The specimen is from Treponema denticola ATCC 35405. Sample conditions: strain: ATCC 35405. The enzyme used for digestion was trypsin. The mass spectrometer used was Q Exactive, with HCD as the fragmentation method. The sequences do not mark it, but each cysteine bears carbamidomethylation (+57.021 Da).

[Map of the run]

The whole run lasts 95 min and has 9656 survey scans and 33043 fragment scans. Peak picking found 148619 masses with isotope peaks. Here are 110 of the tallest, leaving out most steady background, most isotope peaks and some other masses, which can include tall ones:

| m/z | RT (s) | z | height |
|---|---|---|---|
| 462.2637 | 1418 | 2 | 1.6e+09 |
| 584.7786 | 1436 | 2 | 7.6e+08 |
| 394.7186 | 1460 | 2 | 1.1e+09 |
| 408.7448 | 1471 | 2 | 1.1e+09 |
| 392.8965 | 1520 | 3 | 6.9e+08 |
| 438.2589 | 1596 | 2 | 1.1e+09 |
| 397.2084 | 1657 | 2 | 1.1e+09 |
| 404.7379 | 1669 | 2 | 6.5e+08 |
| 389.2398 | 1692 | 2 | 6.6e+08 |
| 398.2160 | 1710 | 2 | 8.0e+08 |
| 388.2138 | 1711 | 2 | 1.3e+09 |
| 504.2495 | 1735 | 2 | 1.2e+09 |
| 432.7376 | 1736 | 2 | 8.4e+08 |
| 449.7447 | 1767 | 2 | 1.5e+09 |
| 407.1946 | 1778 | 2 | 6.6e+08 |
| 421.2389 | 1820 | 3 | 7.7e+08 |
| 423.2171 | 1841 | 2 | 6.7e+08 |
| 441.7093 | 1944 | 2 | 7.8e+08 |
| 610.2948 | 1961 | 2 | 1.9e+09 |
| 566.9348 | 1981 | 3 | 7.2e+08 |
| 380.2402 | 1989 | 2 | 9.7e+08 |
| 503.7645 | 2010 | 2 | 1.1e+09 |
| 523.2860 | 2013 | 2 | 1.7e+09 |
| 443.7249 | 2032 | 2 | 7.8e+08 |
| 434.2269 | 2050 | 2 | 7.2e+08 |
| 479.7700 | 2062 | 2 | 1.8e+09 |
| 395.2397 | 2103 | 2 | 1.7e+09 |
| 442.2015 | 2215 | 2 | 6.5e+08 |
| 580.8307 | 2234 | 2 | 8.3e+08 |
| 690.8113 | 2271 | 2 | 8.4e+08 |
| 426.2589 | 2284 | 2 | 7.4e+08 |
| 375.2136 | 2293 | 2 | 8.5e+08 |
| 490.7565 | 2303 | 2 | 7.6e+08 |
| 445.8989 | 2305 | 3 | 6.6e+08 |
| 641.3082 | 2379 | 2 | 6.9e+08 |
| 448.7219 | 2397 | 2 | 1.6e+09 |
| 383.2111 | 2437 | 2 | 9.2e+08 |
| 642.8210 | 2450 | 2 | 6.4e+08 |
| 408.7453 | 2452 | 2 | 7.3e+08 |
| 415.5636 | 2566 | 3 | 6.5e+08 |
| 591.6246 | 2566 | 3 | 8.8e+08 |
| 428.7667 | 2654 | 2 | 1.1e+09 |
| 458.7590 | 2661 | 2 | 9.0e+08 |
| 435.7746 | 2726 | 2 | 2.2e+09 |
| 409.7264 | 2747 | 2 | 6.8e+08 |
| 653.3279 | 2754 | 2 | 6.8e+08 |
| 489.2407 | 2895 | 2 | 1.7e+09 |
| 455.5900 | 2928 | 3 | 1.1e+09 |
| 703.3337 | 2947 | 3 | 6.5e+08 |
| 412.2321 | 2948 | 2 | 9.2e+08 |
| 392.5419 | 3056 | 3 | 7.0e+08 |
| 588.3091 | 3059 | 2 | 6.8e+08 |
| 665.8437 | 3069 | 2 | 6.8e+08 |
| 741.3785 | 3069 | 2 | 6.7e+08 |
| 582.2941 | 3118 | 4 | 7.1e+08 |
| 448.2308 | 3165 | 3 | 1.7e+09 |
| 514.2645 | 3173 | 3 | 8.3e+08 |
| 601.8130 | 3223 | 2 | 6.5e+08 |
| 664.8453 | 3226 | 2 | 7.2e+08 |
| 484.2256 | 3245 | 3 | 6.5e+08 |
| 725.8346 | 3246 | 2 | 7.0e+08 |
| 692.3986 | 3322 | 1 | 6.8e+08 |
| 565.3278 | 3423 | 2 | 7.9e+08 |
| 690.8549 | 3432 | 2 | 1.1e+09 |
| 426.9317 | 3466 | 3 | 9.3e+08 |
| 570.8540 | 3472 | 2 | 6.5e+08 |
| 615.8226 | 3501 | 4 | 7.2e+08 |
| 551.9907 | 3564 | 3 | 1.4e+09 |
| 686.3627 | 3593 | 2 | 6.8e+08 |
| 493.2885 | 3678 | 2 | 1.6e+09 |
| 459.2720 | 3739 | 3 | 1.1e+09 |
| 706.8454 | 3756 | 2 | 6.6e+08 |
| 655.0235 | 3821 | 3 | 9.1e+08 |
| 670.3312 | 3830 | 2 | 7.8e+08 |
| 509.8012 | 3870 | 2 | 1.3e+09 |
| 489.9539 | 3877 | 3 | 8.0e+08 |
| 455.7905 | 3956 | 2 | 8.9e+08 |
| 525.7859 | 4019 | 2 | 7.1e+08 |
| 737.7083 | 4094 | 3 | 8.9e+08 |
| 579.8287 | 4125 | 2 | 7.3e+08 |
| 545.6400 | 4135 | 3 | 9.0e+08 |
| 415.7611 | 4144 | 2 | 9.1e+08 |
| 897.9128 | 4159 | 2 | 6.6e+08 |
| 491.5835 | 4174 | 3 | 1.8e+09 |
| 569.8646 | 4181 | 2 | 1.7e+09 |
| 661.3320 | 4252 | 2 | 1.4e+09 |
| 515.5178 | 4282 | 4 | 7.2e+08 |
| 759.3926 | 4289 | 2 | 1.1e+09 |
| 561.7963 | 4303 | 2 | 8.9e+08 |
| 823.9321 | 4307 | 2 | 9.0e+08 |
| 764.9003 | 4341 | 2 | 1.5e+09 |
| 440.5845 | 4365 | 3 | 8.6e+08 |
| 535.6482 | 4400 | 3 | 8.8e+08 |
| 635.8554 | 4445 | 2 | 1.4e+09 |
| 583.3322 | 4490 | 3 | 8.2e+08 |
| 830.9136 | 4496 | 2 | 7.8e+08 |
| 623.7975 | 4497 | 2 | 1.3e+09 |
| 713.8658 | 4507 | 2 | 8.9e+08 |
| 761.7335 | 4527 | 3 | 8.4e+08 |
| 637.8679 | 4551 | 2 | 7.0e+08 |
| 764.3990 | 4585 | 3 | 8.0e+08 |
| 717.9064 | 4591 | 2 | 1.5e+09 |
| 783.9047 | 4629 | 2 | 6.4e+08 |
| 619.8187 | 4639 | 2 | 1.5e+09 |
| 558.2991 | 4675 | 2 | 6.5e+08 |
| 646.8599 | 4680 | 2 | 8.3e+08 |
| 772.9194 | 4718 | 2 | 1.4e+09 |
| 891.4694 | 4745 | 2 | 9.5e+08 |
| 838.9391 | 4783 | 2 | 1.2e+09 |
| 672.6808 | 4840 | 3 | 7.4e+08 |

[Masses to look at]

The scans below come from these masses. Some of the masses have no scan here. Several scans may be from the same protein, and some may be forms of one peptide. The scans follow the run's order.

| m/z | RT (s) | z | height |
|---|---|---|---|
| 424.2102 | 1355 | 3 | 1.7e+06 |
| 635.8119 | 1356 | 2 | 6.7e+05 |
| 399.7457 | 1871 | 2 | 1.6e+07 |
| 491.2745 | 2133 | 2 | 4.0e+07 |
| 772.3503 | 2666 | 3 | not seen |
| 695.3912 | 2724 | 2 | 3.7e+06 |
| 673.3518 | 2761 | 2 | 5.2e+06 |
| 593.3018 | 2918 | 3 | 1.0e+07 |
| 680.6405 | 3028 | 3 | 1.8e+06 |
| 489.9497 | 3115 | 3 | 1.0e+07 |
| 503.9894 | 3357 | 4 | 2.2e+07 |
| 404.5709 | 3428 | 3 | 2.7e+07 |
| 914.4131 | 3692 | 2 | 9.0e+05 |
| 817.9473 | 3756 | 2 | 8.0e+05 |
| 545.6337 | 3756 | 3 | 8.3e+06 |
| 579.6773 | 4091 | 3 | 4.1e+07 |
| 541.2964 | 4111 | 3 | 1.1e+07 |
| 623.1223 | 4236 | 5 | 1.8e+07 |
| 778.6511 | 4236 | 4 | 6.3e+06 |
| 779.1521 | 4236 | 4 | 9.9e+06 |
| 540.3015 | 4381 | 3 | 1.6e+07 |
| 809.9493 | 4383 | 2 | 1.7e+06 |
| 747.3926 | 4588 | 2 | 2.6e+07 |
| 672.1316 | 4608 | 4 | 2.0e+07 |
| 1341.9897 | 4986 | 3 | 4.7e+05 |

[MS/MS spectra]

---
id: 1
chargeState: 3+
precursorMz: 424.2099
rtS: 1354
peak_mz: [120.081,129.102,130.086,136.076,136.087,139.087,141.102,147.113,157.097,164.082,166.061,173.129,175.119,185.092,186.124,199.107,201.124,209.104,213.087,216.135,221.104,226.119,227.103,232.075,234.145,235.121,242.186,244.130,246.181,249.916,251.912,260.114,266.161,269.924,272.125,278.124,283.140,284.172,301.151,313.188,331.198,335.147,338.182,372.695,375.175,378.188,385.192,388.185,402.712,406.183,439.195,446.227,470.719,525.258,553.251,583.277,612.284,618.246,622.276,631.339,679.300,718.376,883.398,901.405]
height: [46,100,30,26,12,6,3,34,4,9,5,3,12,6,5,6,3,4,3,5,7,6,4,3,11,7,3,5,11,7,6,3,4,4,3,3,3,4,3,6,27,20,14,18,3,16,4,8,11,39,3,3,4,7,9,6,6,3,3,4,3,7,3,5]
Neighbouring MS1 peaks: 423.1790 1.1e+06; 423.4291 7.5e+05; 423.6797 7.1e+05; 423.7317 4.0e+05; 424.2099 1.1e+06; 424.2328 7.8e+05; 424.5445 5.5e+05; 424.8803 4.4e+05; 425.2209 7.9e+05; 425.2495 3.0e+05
Rank 1: (+26.02)-HGGGAFSGKDPSK [good]
Explained peaks: y1 at 147.113, y2 at 234.145, y3 at 331.198, y4 at 446.227, y6 at 631.339, y7 at 718.376, b1 at 164.082, b2 at 221.104, b3 at 278.124, b4 at 335.147, b5 at 406.183, b6 at 553.251, b10++ at 470.719, y1-H2O at 129.102, y1-NH3 at 130.086, y2-H2O at 216.135, y3-H2O at 313.188, y3-H2O++ at 157.097, b3-H2O at 260.114, b7-H2O at 622.276, b8-H2O at 679.300, a1 at 136.087, a5 at 378.188, a6 at 525.258, internal PS at 185.092, internal GK at 186.124, internal DP at 213.087, internal KD at 244.130, internal GKD at 301.151, internal SGKD at 388.185, immonium F at 120.081

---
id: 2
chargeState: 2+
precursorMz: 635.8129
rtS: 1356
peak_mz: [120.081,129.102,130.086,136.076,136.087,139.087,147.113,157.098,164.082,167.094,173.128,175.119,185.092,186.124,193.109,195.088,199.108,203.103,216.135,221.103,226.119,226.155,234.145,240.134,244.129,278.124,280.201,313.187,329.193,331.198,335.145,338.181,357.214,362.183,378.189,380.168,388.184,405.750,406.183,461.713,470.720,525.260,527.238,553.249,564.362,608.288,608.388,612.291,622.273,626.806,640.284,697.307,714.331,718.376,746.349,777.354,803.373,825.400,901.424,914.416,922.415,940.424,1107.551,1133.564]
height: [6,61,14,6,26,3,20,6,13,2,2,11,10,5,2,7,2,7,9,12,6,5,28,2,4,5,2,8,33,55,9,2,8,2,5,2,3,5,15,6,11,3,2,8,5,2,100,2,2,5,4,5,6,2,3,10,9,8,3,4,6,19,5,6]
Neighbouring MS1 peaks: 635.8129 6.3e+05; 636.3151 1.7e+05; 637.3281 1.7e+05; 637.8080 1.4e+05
The same neutral mass as scan 1, in a different charge state and at about the same time. Shared peaks include that scan's b4, b5, b6, b10++, y1, y2, y3 and y7.
Rank 1: (+26.02)-HGGGAFSGKDPSK [good]
Explained peaks: y1 at 147.113, y2 at 234.145, y3 at 331.198, y7 at 718.376, y12 at 1107.551, b1 at 164.082, b2 at 221.103, b3 at 278.124, b4 at 335.145, b5 at 406.183, b6 at 553.249, b7 at 640.284, b8 at 697.307, b9 at 825.400, b10 at 940.424, b10++ at 470.720, y1-H2O at 129.102, y1-NH3 at 130.086, y2-H2O at 216.135, y3-H2O at 313.187, b7-H2O at 622.273, b10-H2O at 922.415, b10-H2O++ at 461.713, a1 at 136.087, a2 at 193.109, a5 at 378.189, a6 at 525.260, a7 at 612.291, precursor-H2O++ at 626.806, internal PS-CO at 157.098, internal PS at 185.092, internal GK at 186.124, internal KD at 244.129, internal SGKD at 388.184, immonium F at 120.081

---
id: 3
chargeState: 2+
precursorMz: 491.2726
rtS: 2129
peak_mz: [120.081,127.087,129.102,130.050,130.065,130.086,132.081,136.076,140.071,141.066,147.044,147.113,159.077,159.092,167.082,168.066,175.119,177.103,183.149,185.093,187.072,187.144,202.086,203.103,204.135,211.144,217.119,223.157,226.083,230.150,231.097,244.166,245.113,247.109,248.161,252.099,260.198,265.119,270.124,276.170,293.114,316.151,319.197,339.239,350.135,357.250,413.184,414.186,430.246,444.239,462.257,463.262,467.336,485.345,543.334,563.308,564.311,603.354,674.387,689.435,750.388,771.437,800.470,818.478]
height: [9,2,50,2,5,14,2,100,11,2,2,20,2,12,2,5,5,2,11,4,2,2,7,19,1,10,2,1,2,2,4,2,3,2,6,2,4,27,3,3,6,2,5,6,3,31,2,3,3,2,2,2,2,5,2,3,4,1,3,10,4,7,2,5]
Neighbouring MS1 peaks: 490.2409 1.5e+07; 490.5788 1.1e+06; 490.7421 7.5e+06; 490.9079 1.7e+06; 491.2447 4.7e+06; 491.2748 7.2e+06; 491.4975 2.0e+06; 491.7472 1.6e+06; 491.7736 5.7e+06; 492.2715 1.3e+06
Rank 1: YEGFKPIK [firm]
Explained peaks: y1 at 147.113, y2 at 260.198, y3 at 357.250, y4 at 485.345, y6 at 689.435, y7 at 818.478, b2 at 293.114, b3 at 350.135, y1-H2O at 129.102, y1-NH3 at 130.086, y3-H2O at 339.239, y4-H2O at 467.336, y7-H2O at 800.470, a2 at 265.119, internal EG-CO at 159.077, internal PI-CO at 183.149, internal EG at 187.072, internal PI at 211.144, internal FK at 276.170, internal GFKP at 430.246, immonium F at 120.081, immonium Y at 136.076

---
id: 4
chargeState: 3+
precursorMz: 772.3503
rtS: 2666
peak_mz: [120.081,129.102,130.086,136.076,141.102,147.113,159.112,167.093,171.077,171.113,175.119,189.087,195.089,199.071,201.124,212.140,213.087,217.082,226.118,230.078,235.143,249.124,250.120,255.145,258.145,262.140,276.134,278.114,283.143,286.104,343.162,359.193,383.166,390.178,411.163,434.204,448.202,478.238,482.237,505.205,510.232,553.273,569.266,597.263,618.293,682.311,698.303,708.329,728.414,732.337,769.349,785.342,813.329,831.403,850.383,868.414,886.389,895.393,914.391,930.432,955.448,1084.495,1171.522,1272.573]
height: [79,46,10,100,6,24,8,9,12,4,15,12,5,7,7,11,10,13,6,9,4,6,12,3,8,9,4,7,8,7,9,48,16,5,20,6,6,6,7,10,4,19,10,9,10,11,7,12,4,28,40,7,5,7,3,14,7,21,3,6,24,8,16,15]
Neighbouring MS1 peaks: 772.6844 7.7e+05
Rank 1: M(+15.99)KNDINYFTSESVSEGHPDK via the M+1 peak [firm]
Explained peaks: y1 at 147.113, y2 at 262.140, y3 at 359.193, y5 at 553.273, y6 at 682.311, y7 at 769.349, y8 at 868.414, y9 at 955.448, y10 at 1084.495, y11 at 1171.522, y12 at 1272.573, b2 at 276.134, b3 at 390.178, b4 at 505.205, b5 at 618.293, b6 at 732.337, b7 at 895.393, b7++ at 448.202, y1-H2O at 129.102, y1-NH3 at 130.086, y4-H2O at 478.238, b2-CH4SO at 212.140, b7-CH4SO at 831.403, internal GH-CO at 167.093, internal TS-H2O at 171.077, internal TS at 189.087, internal GH at 195.089, internal SE-H2O at 199.071, internal PD at 213.087, internal SE at 217.082, internal ND at 230.078, internal FT at 249.124, internal NY-CO at 250.120, internal NY at 278.114, internal NDI at 343.162, internal SEGH at 411.163, immonium F at 120.081, immonium Y at 136.076

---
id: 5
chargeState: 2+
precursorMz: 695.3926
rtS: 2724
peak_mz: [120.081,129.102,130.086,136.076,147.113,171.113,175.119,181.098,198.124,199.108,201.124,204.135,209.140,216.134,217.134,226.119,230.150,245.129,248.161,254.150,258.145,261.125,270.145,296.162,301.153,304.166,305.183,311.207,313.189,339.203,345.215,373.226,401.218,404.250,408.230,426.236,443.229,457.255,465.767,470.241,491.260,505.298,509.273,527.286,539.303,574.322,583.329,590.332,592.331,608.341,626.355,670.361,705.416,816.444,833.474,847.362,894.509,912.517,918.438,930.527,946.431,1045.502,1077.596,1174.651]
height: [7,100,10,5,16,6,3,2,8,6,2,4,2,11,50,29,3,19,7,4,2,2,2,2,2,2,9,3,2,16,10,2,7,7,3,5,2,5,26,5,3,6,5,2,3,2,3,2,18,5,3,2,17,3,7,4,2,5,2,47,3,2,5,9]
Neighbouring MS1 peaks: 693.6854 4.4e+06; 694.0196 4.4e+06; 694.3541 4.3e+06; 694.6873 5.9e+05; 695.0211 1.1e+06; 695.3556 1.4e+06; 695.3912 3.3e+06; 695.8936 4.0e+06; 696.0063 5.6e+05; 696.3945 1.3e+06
Rank 1: SKPFPQISTVGTK [firm]
Explained peaks: y1 at 147.113, y2 at 248.161, y3 at 305.183, y4 at 404.250, y5 at 505.298, y6 at 592.331, y7 at 705.416, y8 at 833.474, y9 at 930.527, y9++ at 465.767, y10 at 1077.596, y10++ at 539.303, y11 at 1174.651, b2 at 216.134, b3 at 313.189, y1-H2O at 129.102, y1-NH3 at 130.086, y2-H2O at 230.150, y6-H2O at 574.322, y8-NH3 at 816.444, y9-H2O at 912.517, y9-NH3++ at 457.255, b2-H2O at 198.124, b2-NH3 at 199.108, b3-NH3 at 296.162, b4-NH3 at 443.229, internal IS at 201.124, internal PF-CO at 217.134, internal PQ at 226.119, internal PF at 245.129, internal TVG at 258.145, internal PQI at 339.203, internal KPF at 373.226, internal PQIS at 426.236, internal PFPQ at 470.241, internal PQIST at 527.286, internal PFPQI at 583.329, internal PQISTV at 626.355, internal PFPQIS at 670.361, immonium F at 120.081

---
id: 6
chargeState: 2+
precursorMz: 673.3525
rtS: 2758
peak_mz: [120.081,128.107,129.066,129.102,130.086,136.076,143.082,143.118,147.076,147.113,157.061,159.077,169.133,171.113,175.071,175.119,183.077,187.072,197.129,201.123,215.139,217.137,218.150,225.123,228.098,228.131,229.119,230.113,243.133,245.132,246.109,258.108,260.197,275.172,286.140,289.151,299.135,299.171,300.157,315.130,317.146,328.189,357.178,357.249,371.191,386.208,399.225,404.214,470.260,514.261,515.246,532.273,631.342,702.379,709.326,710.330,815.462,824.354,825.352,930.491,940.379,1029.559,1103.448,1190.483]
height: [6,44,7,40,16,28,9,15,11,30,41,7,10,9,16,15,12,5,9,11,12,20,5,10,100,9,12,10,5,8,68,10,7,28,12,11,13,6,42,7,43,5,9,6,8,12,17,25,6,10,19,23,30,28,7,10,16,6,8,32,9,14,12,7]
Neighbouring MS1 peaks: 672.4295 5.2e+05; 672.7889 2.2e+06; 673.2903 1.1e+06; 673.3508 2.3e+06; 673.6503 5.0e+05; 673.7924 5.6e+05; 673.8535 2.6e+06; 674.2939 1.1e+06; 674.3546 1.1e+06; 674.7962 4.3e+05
Rank 1: SSAAVDLAVQEGAK [firm]
Explained peaks: y1 at 147.113, y2 at 218.150, y3 at 275.172, y4 at 404.214, y5 at 532.273, y6 at 631.342, y7 at 702.379, y8 at 815.462, y9 at 930.491, y10 at 1029.559, b2 at 175.071, b3 at 246.109, b4 at 317.146, y1-H2O at 129.102, y1-NH3 at 130.086, y2-NH3 at 201.123, y4-H2O at 386.208, y5-H2O at 514.261, y5-NH3 at 515.246, b2-H2O at 157.061, b3-H2O at 228.098, b4-H2O at 299.135, a2 at 147.076, a4 at 289.151, internal GA at 129.066, internal AA at 143.082, internal AV-CO at 143.118, internal SA at 159.077, internal AV at 171.113, internal EG at 187.072, internal DL at 229.119, internal SAA at 230.113, internal QE at 258.108, internal AVD at 286.140, internal AVQ at 299.171, internal DLA at 300.157, internal QEG at 315.130, internal VDL at 328.189, internal VQE at 357.178, internal AVDL at 399.225

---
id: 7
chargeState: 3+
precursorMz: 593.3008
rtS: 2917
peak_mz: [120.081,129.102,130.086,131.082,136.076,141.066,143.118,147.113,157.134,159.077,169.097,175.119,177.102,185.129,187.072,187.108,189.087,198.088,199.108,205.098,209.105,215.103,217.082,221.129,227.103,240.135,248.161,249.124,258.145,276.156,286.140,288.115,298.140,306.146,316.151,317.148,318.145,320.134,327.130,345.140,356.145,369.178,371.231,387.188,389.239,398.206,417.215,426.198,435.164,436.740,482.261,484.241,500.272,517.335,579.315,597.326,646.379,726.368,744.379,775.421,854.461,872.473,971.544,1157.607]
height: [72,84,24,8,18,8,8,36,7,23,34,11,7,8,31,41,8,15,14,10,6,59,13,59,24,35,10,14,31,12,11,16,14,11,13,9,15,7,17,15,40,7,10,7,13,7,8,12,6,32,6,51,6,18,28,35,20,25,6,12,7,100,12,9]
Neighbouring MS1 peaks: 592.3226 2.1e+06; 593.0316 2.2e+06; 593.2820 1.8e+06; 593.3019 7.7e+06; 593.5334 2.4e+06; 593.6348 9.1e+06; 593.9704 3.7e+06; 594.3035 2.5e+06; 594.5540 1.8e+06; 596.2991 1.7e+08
Rank 1: VDTFGTGEVPEEKIEK [firm]
Explained peaks: y1 at 147.113, y2 at 276.156, y3 at 389.239, y4 at 517.335, y5 at 646.379, y6 at 775.421, y7 at 872.473, y7++ at 436.740, y8 at 971.544, y10 at 1157.607, b2 at 215.103, b3 at 316.151, y1-H2O at 129.102, y1-NH3 at 130.086, y2-H2O at 258.145, y3-H2O at 371.231, y7-H2O at 854.461, b3-H2O at 298.140, a2 at 187.108, internal GT-CO at 131.082, internal GT-H2O at 141.066, internal GT at 159.077, internal FG-CO at 177.102, internal GE at 187.072, internal DT-CO at 189.087, internal PE-CO at 199.108, internal FG at 205.098, internal DT at 217.082, internal TF-CO at 221.129, internal PE at 227.103, internal TF at 249.124, internal GEV at 286.140, internal TFG at 306.146, internal GTGE at 345.140, internal PEE at 356.145, internal EEK-H2O at 369.178, internal EEK at 387.188, internal PEEK at 484.241, internal EEKI at 500.272, internal PEEKI at 597.326, internal PEEKIE at 726.368, immonium F at 120.081

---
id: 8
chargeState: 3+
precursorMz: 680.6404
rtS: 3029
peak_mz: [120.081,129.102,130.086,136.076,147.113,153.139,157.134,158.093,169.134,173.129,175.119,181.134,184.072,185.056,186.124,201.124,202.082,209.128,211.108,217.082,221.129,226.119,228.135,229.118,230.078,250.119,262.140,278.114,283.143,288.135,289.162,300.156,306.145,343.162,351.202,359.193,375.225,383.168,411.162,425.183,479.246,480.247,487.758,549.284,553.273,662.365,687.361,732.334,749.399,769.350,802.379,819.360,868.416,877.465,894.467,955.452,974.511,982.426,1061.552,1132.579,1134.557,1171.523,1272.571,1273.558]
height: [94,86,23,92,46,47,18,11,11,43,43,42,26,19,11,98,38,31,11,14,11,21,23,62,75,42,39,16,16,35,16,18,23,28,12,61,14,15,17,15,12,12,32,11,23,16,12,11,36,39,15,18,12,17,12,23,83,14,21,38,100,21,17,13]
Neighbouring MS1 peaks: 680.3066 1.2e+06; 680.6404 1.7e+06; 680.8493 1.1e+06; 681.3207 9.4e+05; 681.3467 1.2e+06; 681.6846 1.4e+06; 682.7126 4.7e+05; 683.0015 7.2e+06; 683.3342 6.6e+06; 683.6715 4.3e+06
Rank 1: NDINYFTSESVSEGHPDK via the M+1 peak [firm]
Explained peaks: y1 at 147.113, y2 at 262.140, y3 at 359.193, y5 at 553.273, y7 at 769.350, y8 at 868.416, y9 at 955.452, y11 at 1171.523, y12 at 1272.571, b2 at 230.078, b3 at 343.162, y1-H2O at 129.102, y1-NH3 at 130.086, a2 at 202.082, internal SEGH at 411.162, internal NYF at 425.183, immonium F at 120.081, immonium Y at 136.076

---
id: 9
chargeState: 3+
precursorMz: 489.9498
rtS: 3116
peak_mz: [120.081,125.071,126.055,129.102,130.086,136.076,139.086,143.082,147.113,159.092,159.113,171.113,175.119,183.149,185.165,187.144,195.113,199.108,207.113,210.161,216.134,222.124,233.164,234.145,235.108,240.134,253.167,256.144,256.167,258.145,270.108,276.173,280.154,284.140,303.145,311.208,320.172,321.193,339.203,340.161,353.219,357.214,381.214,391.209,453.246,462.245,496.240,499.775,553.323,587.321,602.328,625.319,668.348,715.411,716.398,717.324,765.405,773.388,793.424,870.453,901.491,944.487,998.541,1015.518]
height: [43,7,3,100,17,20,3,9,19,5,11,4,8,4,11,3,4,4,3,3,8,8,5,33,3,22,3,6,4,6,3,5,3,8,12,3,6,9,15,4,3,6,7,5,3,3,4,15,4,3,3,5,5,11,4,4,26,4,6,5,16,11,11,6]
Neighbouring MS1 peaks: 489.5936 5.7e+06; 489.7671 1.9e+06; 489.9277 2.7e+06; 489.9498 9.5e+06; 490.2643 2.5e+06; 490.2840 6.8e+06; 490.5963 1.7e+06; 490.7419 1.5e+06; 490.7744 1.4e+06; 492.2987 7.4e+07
Rank 1: EKVIPWLRPDSK [firm]
Explained peaks: y1 at 147.113, y2 at 234.145, y5 at 602.328, y6 at 715.411, y7 at 901.491, y8 at 998.541, y8++ at 499.775, b2 at 258.145, b3 at 357.214, y1-H2O at 129.102, y1-NH3 at 130.086, y2-H2O at 216.134, b2-H2O at 240.134, b3-H2O at 339.203, internal PWLR at 553.323, internal PWLRPD at 765.405, immonium W at 159.092

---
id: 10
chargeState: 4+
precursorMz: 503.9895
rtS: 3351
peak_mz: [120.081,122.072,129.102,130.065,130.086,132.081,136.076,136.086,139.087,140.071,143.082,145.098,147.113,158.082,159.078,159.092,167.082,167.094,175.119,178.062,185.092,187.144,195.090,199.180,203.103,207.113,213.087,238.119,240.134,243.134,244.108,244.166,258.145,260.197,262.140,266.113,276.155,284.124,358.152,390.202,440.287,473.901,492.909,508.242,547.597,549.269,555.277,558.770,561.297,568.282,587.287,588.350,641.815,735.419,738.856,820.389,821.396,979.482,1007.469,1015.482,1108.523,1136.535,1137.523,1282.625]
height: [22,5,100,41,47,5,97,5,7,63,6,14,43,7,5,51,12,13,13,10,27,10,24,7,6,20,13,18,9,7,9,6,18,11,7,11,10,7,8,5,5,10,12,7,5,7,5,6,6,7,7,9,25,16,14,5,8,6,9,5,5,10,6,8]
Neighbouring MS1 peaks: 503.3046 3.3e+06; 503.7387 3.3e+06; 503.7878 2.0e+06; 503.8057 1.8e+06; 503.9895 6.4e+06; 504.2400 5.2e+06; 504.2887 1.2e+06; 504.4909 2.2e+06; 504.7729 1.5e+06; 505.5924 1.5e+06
Rank 1: ETAAYGHFGRPEFSWEK via the M+1 peak [firm]
Explained peaks: y1 at 147.113, y2 at 276.155, y4 at 549.269, y9++ at 568.282, y10 at 1282.625, y10++ at 641.815, y11+++ at 473.901, y12++ at 738.856, y12+++ at 492.909, y13++ at 820.389, y1-H2O at 129.102, y1-NH3 at 130.086, y2-H2O at 258.145, b2-H2O at 213.087, b3-H2O at 284.124, a2 at 203.103, internal AA at 143.082, internal GH-CO at 167.094, internal GH at 195.090, internal YGH at 358.152, immonium F at 120.081, immonium Y at 136.076, immonium W at 159.092

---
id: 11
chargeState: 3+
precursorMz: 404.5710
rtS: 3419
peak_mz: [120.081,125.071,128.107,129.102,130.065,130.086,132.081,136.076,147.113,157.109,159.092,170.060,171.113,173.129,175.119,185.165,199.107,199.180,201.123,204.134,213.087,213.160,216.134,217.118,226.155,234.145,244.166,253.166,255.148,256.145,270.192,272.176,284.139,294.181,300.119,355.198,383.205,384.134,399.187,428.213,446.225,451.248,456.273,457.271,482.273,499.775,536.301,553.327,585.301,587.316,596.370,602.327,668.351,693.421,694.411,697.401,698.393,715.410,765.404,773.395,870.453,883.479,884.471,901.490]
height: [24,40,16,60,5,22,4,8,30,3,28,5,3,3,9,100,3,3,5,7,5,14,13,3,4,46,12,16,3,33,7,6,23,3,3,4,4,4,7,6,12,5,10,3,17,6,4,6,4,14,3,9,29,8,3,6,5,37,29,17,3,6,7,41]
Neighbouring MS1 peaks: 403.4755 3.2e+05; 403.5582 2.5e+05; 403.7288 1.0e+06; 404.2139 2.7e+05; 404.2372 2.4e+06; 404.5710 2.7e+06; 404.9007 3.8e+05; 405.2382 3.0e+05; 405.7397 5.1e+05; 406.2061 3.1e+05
Rank 1: VIPWLRPDSK via the M+1 peak [firm]
Explained peaks: y1 at 147.113, y2 at 234.145, y4 at 446.225, y5 at 602.327, y6 at 715.410, y7 at 901.490, y7++ at 451.248, y8++ at 499.775, b2 at 213.160, y1-H2O at 129.102, y1-NH3 at 130.086, y2-H2O at 216.134, y2-NH3 at 217.118, y4-H2O at 428.213, y5-NH3 at 585.301, y6-H2O at 697.401, y7-H2O at 883.479, y7-NH3 at 884.471, a2 at 185.165, internal PD at 213.087, internal PW-CO at 256.145, internal LR at 270.192, internal PW at 284.139, internal PDS at 300.119, internal WLR at 456.273, internal LRPD at 482.273, internal PWLR at 553.327, internal PWLRPD at 765.404, immonium W at 159.092

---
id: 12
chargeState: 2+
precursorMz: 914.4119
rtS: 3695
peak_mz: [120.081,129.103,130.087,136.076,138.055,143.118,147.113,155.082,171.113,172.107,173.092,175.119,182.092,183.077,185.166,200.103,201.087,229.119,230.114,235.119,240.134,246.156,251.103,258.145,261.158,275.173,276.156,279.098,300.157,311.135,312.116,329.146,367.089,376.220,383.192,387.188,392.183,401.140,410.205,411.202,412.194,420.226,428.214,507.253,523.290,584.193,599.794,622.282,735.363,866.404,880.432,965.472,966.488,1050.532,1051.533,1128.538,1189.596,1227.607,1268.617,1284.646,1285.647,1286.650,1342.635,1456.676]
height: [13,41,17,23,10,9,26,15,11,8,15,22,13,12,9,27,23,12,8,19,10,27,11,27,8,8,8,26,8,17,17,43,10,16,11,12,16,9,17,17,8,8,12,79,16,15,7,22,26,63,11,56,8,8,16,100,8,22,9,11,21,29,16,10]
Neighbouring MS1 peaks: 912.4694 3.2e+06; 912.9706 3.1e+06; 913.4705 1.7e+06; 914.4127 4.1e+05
Rank 1: AEGNNDVYVMLDSGSTR [firm]
Explained peaks: y1 at 175.119, y4 at 420.226, y5 at 507.253, y6 at 622.282, y7 at 735.363, y8 at 866.404, y9 at 965.472, y10 at 1128.538, y11 at 1227.607, y12 at 1342.635, y13 at 1456.676, b2 at 201.087, b2-H2O at 183.077, b6-NH3 at 584.193, a2 at 173.092, a3 at 230.114, internal LD at 229.119, internal NDV at 329.146, internal GNND at 401.140, immonium Y at 136.076

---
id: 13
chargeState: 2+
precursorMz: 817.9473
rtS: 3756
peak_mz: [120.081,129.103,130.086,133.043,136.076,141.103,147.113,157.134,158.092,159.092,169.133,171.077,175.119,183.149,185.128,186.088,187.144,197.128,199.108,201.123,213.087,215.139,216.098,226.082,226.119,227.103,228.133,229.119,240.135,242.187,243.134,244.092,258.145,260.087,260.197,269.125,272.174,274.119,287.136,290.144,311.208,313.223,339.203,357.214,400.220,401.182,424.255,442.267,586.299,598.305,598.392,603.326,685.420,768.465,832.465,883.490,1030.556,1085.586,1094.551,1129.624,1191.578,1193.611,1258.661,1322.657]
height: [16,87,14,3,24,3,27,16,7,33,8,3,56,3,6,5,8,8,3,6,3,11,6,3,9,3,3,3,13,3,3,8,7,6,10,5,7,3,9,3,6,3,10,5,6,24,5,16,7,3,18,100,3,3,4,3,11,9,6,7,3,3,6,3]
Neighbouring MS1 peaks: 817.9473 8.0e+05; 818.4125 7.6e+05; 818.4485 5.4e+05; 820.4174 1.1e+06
Rank 1: AIKEVFDM(+15.99)SPAGIIK [firm]
Explained peaks: y1 at 147.113, y2 at 260.197, y6 at 598.392, y7 at 685.420, y8 at 832.465, y10 at 1094.551, y11 at 1193.611, y12 at 1322.657, b2 at 185.128, b3 at 313.223, b4 at 442.267, y1-H2O at 129.103, y1-NH3 at 130.086, y2-H2O at 242.187, y8-CH4SO at 768.465, y9-CH4SO at 883.490, y10-CH4SO at 1030.556, y11-CH4SO at 1129.624, y12-CH4SO at 1258.661, b4-H2O at 424.255, a2 at 157.134, internal PAG at 226.119, internal PAGI at 339.203, internal KEV at 357.214, immonium F at 120.081

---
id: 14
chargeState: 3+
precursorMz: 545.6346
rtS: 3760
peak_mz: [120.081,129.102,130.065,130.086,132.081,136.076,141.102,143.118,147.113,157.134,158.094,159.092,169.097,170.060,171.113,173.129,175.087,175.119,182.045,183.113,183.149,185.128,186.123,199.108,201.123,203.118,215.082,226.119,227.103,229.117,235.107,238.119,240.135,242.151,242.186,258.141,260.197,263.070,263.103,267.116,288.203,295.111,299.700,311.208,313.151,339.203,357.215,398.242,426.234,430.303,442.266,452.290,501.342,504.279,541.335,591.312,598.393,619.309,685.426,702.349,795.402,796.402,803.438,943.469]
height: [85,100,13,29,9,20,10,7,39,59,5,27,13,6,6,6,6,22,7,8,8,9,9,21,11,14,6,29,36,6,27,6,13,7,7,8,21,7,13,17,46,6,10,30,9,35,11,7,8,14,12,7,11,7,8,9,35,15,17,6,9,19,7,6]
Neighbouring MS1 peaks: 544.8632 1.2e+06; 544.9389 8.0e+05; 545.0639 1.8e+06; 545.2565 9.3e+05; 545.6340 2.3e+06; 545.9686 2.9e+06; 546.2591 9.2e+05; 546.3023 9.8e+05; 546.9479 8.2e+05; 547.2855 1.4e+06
The same neutral mass as scan 13, in a different charge state and at about the same time. Shared peaks include scan 13's b2, b4, y1, y2, y6 and y7.
Rank 1: AIKEVFDM(+15.99)SPAGIIK [firm]
Explained peaks: y1 at 147.113, y2 at 260.197, y4 at 430.303, y5 at 501.342, y6 at 598.393, y6++ at 299.700, y7 at 685.426, b2 at 185.128, b4 at 442.266, b5 at 541.335, b7 at 803.438, y1-H2O at 129.102, y1-NH3 at 130.086, y2-H2O at 242.186, a2 at 157.134, internal PAG at 226.119, internal AGI at 242.151, internal SPAG at 313.151, internal PAGI at 339.203, internal KEV at 357.215, internal PAGII at 452.290, internal KEVF at 504.279, immonium F at 120.081

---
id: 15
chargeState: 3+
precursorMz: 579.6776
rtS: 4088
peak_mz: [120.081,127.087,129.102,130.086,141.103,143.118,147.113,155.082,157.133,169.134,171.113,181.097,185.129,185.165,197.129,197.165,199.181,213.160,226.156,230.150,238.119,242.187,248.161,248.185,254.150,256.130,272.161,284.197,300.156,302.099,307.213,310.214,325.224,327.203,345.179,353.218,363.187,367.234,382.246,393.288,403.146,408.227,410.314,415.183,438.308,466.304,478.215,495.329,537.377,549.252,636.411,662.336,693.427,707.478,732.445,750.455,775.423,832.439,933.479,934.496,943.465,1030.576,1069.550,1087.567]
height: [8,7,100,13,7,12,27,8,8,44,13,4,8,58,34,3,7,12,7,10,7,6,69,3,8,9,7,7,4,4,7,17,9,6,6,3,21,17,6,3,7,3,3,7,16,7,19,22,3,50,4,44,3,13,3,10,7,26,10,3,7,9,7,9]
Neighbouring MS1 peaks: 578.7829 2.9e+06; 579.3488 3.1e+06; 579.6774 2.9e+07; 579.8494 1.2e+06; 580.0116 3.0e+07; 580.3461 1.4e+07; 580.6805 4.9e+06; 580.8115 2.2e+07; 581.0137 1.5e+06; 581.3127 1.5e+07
Rank 1: VIKPVLGPTGLLADDTK [firm]
Explained peaks: y1 at 147.113, y2 at 248.161, y3 at 363.187, y4 at 478.215, y5 at 549.252, y6 at 662.336, y7 at 775.423, y8 at 832.439, y9 at 933.479, y11 at 1087.567, b2 at 213.160, b4 at 438.308, b5 at 537.377, b7 at 707.478, y1-H2O at 129.102, y1-NH3 at 130.086, y2-H2O at 230.150, y3-H2O at 345.179, y11-H2O at 1069.550, a2 at 185.165, a4 at 410.314, internal GP-CO at 127.087, internal LG-CO at 143.118, internal GP at 155.082, internal LA-CO at 157.133, internal PV-CO at 169.134, internal LG at 171.113, internal LA at 185.129, internal PV at 197.129, internal KP at 226.156, internal GPT-H2O at 238.119, internal IK at 242.187, internal TGL-H2O at 254.150, internal GPT at 256.130, internal TGL at 272.161, internal GLL at 284.197, internal LAD at 300.156, internal ADD at 302.099, internal PVL at 310.214, internal KPV at 325.224, internal PVLG at 367.234, internal ADDT at 403.146, internal LADD at 415.183

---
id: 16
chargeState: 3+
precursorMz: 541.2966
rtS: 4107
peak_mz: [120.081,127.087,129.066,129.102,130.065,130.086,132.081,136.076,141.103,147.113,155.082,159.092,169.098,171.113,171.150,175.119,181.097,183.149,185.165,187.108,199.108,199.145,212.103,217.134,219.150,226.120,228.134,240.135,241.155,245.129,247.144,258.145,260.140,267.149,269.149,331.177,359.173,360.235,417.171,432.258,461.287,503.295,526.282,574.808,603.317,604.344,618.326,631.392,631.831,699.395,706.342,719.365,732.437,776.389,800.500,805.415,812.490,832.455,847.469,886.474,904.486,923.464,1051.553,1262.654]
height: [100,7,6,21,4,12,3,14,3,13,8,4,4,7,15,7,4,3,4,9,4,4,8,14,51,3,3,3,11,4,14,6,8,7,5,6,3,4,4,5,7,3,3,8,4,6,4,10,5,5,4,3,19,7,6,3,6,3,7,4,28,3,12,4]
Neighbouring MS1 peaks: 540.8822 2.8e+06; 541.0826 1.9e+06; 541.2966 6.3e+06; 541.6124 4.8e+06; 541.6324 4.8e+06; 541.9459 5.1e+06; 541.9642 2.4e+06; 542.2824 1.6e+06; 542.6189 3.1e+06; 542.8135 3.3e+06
Rank 1: FVIGGPFGDTGLTGRK [firm]
Explained peaks: y1 at 147.113, y4 at 461.287, y6 at 631.392, y7 at 732.437, y8 at 847.469, y9 at 904.486, y10 at 1051.553, y10++ at 526.282, y11++ at 574.808, y12++ at 603.317, y13++ at 631.831, b2 at 247.144, b3 at 360.235, b13 at 1262.654, y1-H2O at 129.102, y1-NH3 at 130.086, y9-H2O at 886.474, a2 at 219.150, internal GP-CO at 127.087, internal GP at 155.082, internal IG at 171.113, internal GGP at 212.103, internal PF-CO at 217.134, internal IGG at 228.134, internal PF at 245.129, internal GGPF at 359.173, immonium F at 120.081

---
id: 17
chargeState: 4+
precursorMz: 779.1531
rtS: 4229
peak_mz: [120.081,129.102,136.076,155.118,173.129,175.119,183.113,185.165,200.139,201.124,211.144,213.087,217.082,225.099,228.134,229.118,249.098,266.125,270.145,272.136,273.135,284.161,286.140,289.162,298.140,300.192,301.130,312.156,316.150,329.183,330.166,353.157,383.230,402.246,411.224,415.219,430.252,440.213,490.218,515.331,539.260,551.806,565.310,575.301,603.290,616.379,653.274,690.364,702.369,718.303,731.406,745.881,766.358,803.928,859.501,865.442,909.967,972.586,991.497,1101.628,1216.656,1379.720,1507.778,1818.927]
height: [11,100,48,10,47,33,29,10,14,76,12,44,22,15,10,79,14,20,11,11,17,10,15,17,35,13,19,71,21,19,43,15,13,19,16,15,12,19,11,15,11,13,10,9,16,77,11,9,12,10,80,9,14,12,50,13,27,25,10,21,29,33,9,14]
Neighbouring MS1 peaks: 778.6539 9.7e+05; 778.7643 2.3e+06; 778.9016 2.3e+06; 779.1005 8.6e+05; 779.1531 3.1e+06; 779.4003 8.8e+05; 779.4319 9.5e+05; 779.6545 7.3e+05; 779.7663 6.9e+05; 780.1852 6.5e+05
Rank 1: IDTVVLSHQHYPDVQYDELKDTLINR via the M+2 peak [firm]
Explained peaks: y1 at 175.119, y2 at 289.162, y3 at 402.246, y4 at 515.331, y5 at 616.379, y6 at 731.406, y7 at 859.501, y7++ at 430.252, y8 at 972.586, y9 at 1101.628, y10 at 1216.656, y11 at 1379.720, y11++ at 690.364, y12 at 1507.778, y13++ at 803.928, y15 at 1818.927, y15++ at 909.967, y16++ at 991.497, b2 at 229.118, b3 at 330.166, y2-NH3 at 272.136, y12-NH3++ at 745.881, b3-H2O at 312.156, b4-H2O at 411.224, a2 at 201.124, internal VQ-CO at 200.139, internal PD at 213.087, internal DT at 217.082, internal SH at 225.099, internal VQ at 228.134, internal HQ at 266.125, internal HY-CO at 273.135, internal DTV-H2O at 298.140, internal TVV at 300.192, internal HY at 301.130, internal DTV at 316.150, internal SHQ at 353.157, internal DTVV at 415.219, internal PDVQ at 440.213, internal SHQH at 490.218, internal PDVQYD at 718.303, immonium Y at 136.076

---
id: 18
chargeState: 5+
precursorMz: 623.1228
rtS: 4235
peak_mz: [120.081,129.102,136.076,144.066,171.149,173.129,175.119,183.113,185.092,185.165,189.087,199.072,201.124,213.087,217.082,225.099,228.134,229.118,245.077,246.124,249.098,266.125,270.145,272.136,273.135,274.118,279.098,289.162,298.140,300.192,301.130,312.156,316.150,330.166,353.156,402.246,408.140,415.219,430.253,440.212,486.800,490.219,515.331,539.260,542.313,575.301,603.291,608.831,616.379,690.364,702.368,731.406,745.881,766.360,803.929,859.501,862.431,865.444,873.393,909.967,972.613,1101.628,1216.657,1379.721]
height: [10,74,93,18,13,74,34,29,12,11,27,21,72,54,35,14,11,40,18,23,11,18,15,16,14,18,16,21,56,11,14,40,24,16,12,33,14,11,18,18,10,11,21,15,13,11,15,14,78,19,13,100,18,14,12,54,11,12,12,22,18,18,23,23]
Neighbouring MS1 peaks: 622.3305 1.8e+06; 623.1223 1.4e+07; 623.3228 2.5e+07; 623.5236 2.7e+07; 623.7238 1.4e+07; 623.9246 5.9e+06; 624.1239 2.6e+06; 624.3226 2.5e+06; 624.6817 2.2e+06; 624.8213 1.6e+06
Rank 1: IDTVVLSHQHYPDVQYDELKDTLINR [firm]
Explained peaks: y1 at 175.119, y2 at 289.162, y3 at 402.246, y4 at 515.331, y5 at 616.379, y6 at 731.406, y7 at 859.501, y7++ at 430.253, y8++ at 486.800, y9 at 1101.628, y10 at 1216.657, y10++ at 608.831, y11 at 1379.721, y11++ at 690.364, y13++ at 803.929, y15++ at 909.967, b2 at 229.118, b3 at 330.166, y2-NH3 at 272.136, y9-H2O++ at 542.313, y12-NH3++ at 745.881, b3-H2O at 312.156, a2 at 201.124, internal PD-CO at 185.092, internal DT-CO at 189.087, internal DT-H2O at 199.072, internal PD at 213.087, internal DT at 217.082, internal SH at 225.099, internal VQ at 228.134, internal DE at 245.077, internal HQ at 266.125, internal HY-CO at 273.135, internal YD at 279.098, internal DTV-H2O at 298.140, internal TVV at 300.192, internal HY at 301.130, internal DTV at 316.150, internal SHQ at 353.156, internal YDE at 408.140, internal DTVV at 415.219, internal PDVQ at 440.212, internal SHQH at 490.219, immonium Y at 136.076

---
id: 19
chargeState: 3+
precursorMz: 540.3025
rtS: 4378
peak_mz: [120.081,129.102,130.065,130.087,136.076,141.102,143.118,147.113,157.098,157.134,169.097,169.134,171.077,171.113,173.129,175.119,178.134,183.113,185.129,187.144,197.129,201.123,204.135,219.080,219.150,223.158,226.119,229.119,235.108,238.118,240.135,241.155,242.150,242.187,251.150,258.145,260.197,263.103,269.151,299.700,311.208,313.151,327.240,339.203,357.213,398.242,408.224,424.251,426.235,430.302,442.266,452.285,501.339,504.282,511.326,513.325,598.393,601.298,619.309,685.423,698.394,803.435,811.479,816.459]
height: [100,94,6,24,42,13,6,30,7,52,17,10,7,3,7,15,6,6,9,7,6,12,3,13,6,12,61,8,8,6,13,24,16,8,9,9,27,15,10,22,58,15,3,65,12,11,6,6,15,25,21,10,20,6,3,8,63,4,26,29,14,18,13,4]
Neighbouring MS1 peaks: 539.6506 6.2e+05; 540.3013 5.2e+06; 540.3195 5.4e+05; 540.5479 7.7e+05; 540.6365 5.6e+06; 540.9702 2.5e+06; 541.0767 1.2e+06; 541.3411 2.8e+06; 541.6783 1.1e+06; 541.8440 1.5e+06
Relative to scan 13, this peptide measures about 15.99 Da lighter. The peaks in common include scan 13's b2, b4, y1, y2, y6 and y7. Moved by the same mass: scan 13's y8 to 816.459.
Rank 1: AIKEVFDMSPAGIIK [firm]
Explained peaks: y1 at 147.113, y2 at 260.197, y3++ at 187.144, y4 at 430.302, y5 at 501.339, y6 at 598.393, y6++ at 299.700, y7 at 685.423, y8 at 816.459, b2 at 185.129, b4 at 442.266, b7 at 803.435, y1-H2O at 129.102, y1-NH3 at 130.087, y2-H2O at 242.187, b4-H2O at 424.251, a2 at 157.134, internal PAG at 226.119, internal AGI at 242.150, internal SPAG at 313.151, internal PAGI at 339.203, internal KEV at 357.213, internal PAGII at 452.285, internal KEVF at 504.282, immonium F at 120.081

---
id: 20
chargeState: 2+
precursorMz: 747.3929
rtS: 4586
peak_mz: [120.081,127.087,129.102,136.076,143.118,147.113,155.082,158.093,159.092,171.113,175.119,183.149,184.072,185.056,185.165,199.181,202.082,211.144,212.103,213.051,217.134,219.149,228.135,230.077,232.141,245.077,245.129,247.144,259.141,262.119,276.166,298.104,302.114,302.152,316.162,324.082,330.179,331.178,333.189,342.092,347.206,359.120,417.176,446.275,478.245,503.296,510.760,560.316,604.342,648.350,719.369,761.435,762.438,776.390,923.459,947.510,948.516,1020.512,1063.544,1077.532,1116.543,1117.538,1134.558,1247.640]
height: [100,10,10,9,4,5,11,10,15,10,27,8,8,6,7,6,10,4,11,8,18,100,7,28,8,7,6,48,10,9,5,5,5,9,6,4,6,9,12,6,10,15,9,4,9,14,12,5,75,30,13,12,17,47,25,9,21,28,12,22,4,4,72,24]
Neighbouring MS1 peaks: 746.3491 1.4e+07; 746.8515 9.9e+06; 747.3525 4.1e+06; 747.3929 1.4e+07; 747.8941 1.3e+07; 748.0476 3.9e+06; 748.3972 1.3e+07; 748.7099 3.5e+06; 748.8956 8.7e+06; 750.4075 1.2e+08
Compared with scan 16, the neutral mass is about 128.10 Da lighter. Shared peaks include scan 16's b2. Moved by the same mass: scan 16's y4 to 333.189 (y3 here), y6 to 503.296 (y5 here), y7 to 604.342 (y6 here), y8 to 719.369 (y7 here), y9 to 776.390 (y8 here).
Rank 1: FVIGGPFGDTGLTGR [firm]
Explained peaks: y1 at 175.119, y2 at 232.141, y3 at 333.189, y4 at 446.275, y5 at 503.296, y6 at 604.342, y7 at 719.369, y8 at 776.390, y9 at 923.459, y10 at 1020.512, y10++ at 510.760, y11 at 1077.532, y12 at 1134.558, y13 at 1247.640, b2 at 247.144, y1-NH3 at 158.093, y3-NH3 at 316.162, y12-H2O at 1116.543, y12-NH3 at 1117.538, a2 at 219.149, internal GP-CO at 127.087, internal IG-CO at 143.118, internal GP at 155.082, internal IG at 171.113, internal GGP at 212.103, internal PF-CO at 217.134, internal IGG at 228.135, internal PF at 245.129, internal GPF at 302.152, internal PFGD at 417.176, immonium F at 120.081

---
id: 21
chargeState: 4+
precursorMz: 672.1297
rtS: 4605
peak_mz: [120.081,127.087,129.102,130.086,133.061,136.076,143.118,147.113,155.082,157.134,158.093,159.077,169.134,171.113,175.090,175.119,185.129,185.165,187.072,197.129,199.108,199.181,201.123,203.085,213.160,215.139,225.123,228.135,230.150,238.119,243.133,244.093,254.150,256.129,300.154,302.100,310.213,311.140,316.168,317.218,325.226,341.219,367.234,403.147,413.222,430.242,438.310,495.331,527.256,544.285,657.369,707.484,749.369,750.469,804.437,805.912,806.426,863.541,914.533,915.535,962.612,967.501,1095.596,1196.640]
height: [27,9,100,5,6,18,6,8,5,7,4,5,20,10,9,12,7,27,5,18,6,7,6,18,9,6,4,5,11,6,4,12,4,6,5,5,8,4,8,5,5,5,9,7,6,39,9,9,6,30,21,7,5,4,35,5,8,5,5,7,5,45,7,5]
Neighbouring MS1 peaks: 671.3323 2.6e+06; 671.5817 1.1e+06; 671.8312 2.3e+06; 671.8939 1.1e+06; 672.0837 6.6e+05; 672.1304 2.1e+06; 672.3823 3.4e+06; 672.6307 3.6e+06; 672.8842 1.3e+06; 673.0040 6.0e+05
Against scan 15, this peptide measures about 948.48 Da heavier. Shared peaks include scan 15's b2, b4 and b7. Moved by the same mass: scan 15's y1 to 1095.596 (y9 here), y2 to 1196.640 (y10 here).
Rank 1: VIKPVLGPTGLLADDTKYFINPTGR [firm]
Explained peaks: y1 at 175.119, y4 at 430.242, y5 at 544.285, y6 at 657.369, y7 at 804.437, y8 at 967.501, y9 at 1095.596, y10 at 1196.640, y13++ at 749.369, y14++ at 805.912, b2 at 213.160, b4 at 438.310, b7 at 707.484, b10 at 962.612, y1-NH3 at 158.093, y5-NH3 at 527.256, b6-NH3++ at 317.218, a2 at 185.165, internal GP-CO at 127.087, internal LG-CO at 143.118, internal GP at 155.082, internal LA-CO at 157.134, internal TG at 159.077, internal PV-CO at 169.134, internal LG at 171.113, internal LA at 185.129, internal AD at 187.072, internal PV at 197.129, internal PT at 199.108, internal IN at 228.135, internal TK at 230.150, internal GPT-H2O at 238.119, internal GPT at 256.129, internal LAD at 300.154, internal ADD at 302.100, internal PVL at 310.213, internal YF at 311.140, internal KPV at 325.226, internal PVLG at 367.234, internal ADDT at 403.147, immonium F at 120.081, immonium Y at 136.076

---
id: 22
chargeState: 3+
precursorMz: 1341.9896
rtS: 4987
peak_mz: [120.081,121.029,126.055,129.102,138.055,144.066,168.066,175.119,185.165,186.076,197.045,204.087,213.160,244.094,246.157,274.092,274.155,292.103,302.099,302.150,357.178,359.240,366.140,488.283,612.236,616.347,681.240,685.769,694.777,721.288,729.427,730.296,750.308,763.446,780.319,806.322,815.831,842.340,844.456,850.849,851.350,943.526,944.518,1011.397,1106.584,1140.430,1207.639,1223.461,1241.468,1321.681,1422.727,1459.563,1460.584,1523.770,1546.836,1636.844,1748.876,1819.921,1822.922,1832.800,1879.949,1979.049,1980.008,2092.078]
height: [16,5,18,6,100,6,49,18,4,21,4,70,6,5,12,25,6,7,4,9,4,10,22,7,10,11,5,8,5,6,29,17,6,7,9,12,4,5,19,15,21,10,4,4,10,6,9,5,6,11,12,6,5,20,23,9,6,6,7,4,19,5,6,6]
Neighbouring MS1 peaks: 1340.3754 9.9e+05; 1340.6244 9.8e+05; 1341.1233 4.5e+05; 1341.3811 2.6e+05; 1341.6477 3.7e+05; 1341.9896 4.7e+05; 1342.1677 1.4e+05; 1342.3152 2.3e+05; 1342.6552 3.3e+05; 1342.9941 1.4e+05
Rank 1: DDPESHVACETFASTALVLVGGEITTNTYVDIQEIAR via the M+2 peak [firm]
Explained peaks: y1 at 175.119, y2 at 246.157, y3 at 359.240, y4 at 488.283, y5 at 616.347, y6 at 729.427, y7 at 844.456, y8 at 943.526, y9 at 1106.584, y10 at 1207.639, y11 at 1321.681, y12 at 1422.727, y13 at 1523.770, y14 at 1636.844, y16 at 1822.922, y17 at 1879.949, y19 at 2092.078, b6 at 681.240, b7 at 780.319, b8 at 851.350, b9 at 1011.397, b10 at 1140.430, b11 at 1241.468, b12++ at 694.777, b13 at 1459.563, b13++ at 730.296, y15-NH3 at 1748.876, b11-H2O at 1223.461, b11-H2O++ at 612.236, b12-H2O++ at 685.769, b13-H2O++ at 721.288, b16-H2O++ at 850.849, internal LV-CO at 185.165, internal LV at 213.160, internal GGE at 244.094, internal DIQ at 357.178, immonium F at 120.081

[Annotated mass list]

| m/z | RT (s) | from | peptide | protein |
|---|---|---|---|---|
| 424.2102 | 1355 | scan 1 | (+26.02)-HGGGAFSGKDPSK | metK |
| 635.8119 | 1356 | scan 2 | (+26.02)-HGGGAFSGKDPSK | metK |
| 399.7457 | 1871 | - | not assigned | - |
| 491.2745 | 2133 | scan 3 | YEGFKPIK | metK |
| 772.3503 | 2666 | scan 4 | M(+15.99)KNDINYFTSESVSEGHPDK via the M+1 peak | metK |
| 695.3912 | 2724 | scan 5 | SKPFPQISTVGTK | cobH |
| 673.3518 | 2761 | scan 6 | SSAAVDLAVQEGAK | cobH |
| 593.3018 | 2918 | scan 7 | VDTFGTGEVPEEKIEK | metK |
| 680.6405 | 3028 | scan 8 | NDINYFTSESVSEGHPDK via the M+1 peak | metK |
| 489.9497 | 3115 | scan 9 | EKVIPWLRPDSK | metK |
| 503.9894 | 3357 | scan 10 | ETAAYGHFGRPEFSWEK via the M+1 peak | metK |
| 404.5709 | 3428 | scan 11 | VIPWLRPDSK via the M+1 peak | metK |
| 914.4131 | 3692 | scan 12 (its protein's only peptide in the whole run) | AEGNNDVYVMLDSGSTR | Lipoprotein (Q73R23) (rests on one peptide) |
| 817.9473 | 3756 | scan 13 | AIKEVFDM(+15.99)SPAGIIK | metK |
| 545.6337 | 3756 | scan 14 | AIKEVFDM(+15.99)SPAGIIK | metK |
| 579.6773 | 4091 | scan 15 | VIKPVLGPTGLLADDTK | metK |
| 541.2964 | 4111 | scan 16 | FVIGGPFGDTGLTGRK | metK |
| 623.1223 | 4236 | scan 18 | IDTVVLSHQHYPDVQYDELKDTLINR | metK |
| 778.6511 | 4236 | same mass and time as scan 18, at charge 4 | IDTVVLSHQHYPDVQYDELKDTLINR | metK |
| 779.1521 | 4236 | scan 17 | IDTVVLSHQHYPDVQYDELKDTLINR via the M+2 peak | metK |
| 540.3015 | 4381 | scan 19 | AIKEVFDMSPAGIIK | metK |
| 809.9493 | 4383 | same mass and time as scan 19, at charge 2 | AIKEVFDMSPAGIIK | metK |
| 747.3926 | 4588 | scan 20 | FVIGGPFGDTGLTGR | metK |
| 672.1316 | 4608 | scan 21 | VIKPVLGPTGLLADDTKYFINPTGR | metK |
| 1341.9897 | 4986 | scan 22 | DDPESHVACETFASTALVLVGGEITTNTYVDIQEIAR via the M+2 peak | metK |

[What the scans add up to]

- Scans 1, 2, 3, 4, 7, 8, 9, 10, 11, 13, 14, 15, 16, 17, 18, 19, 20, 21 and 22: 15 peptides of S-adenosylmethionine synthase (metK, Q73JR4). These scans cover residues 1-20, 36-72, 161-172, 179-253, 265-277, 320-350 and 361-377 of its 389 residues.
- Scans 5 and 6: 2 peptides of Precorrin-8X methylmutase (cobH, Q73K10). These scans cover residues 114-127 and 174-186 of its 207 residues.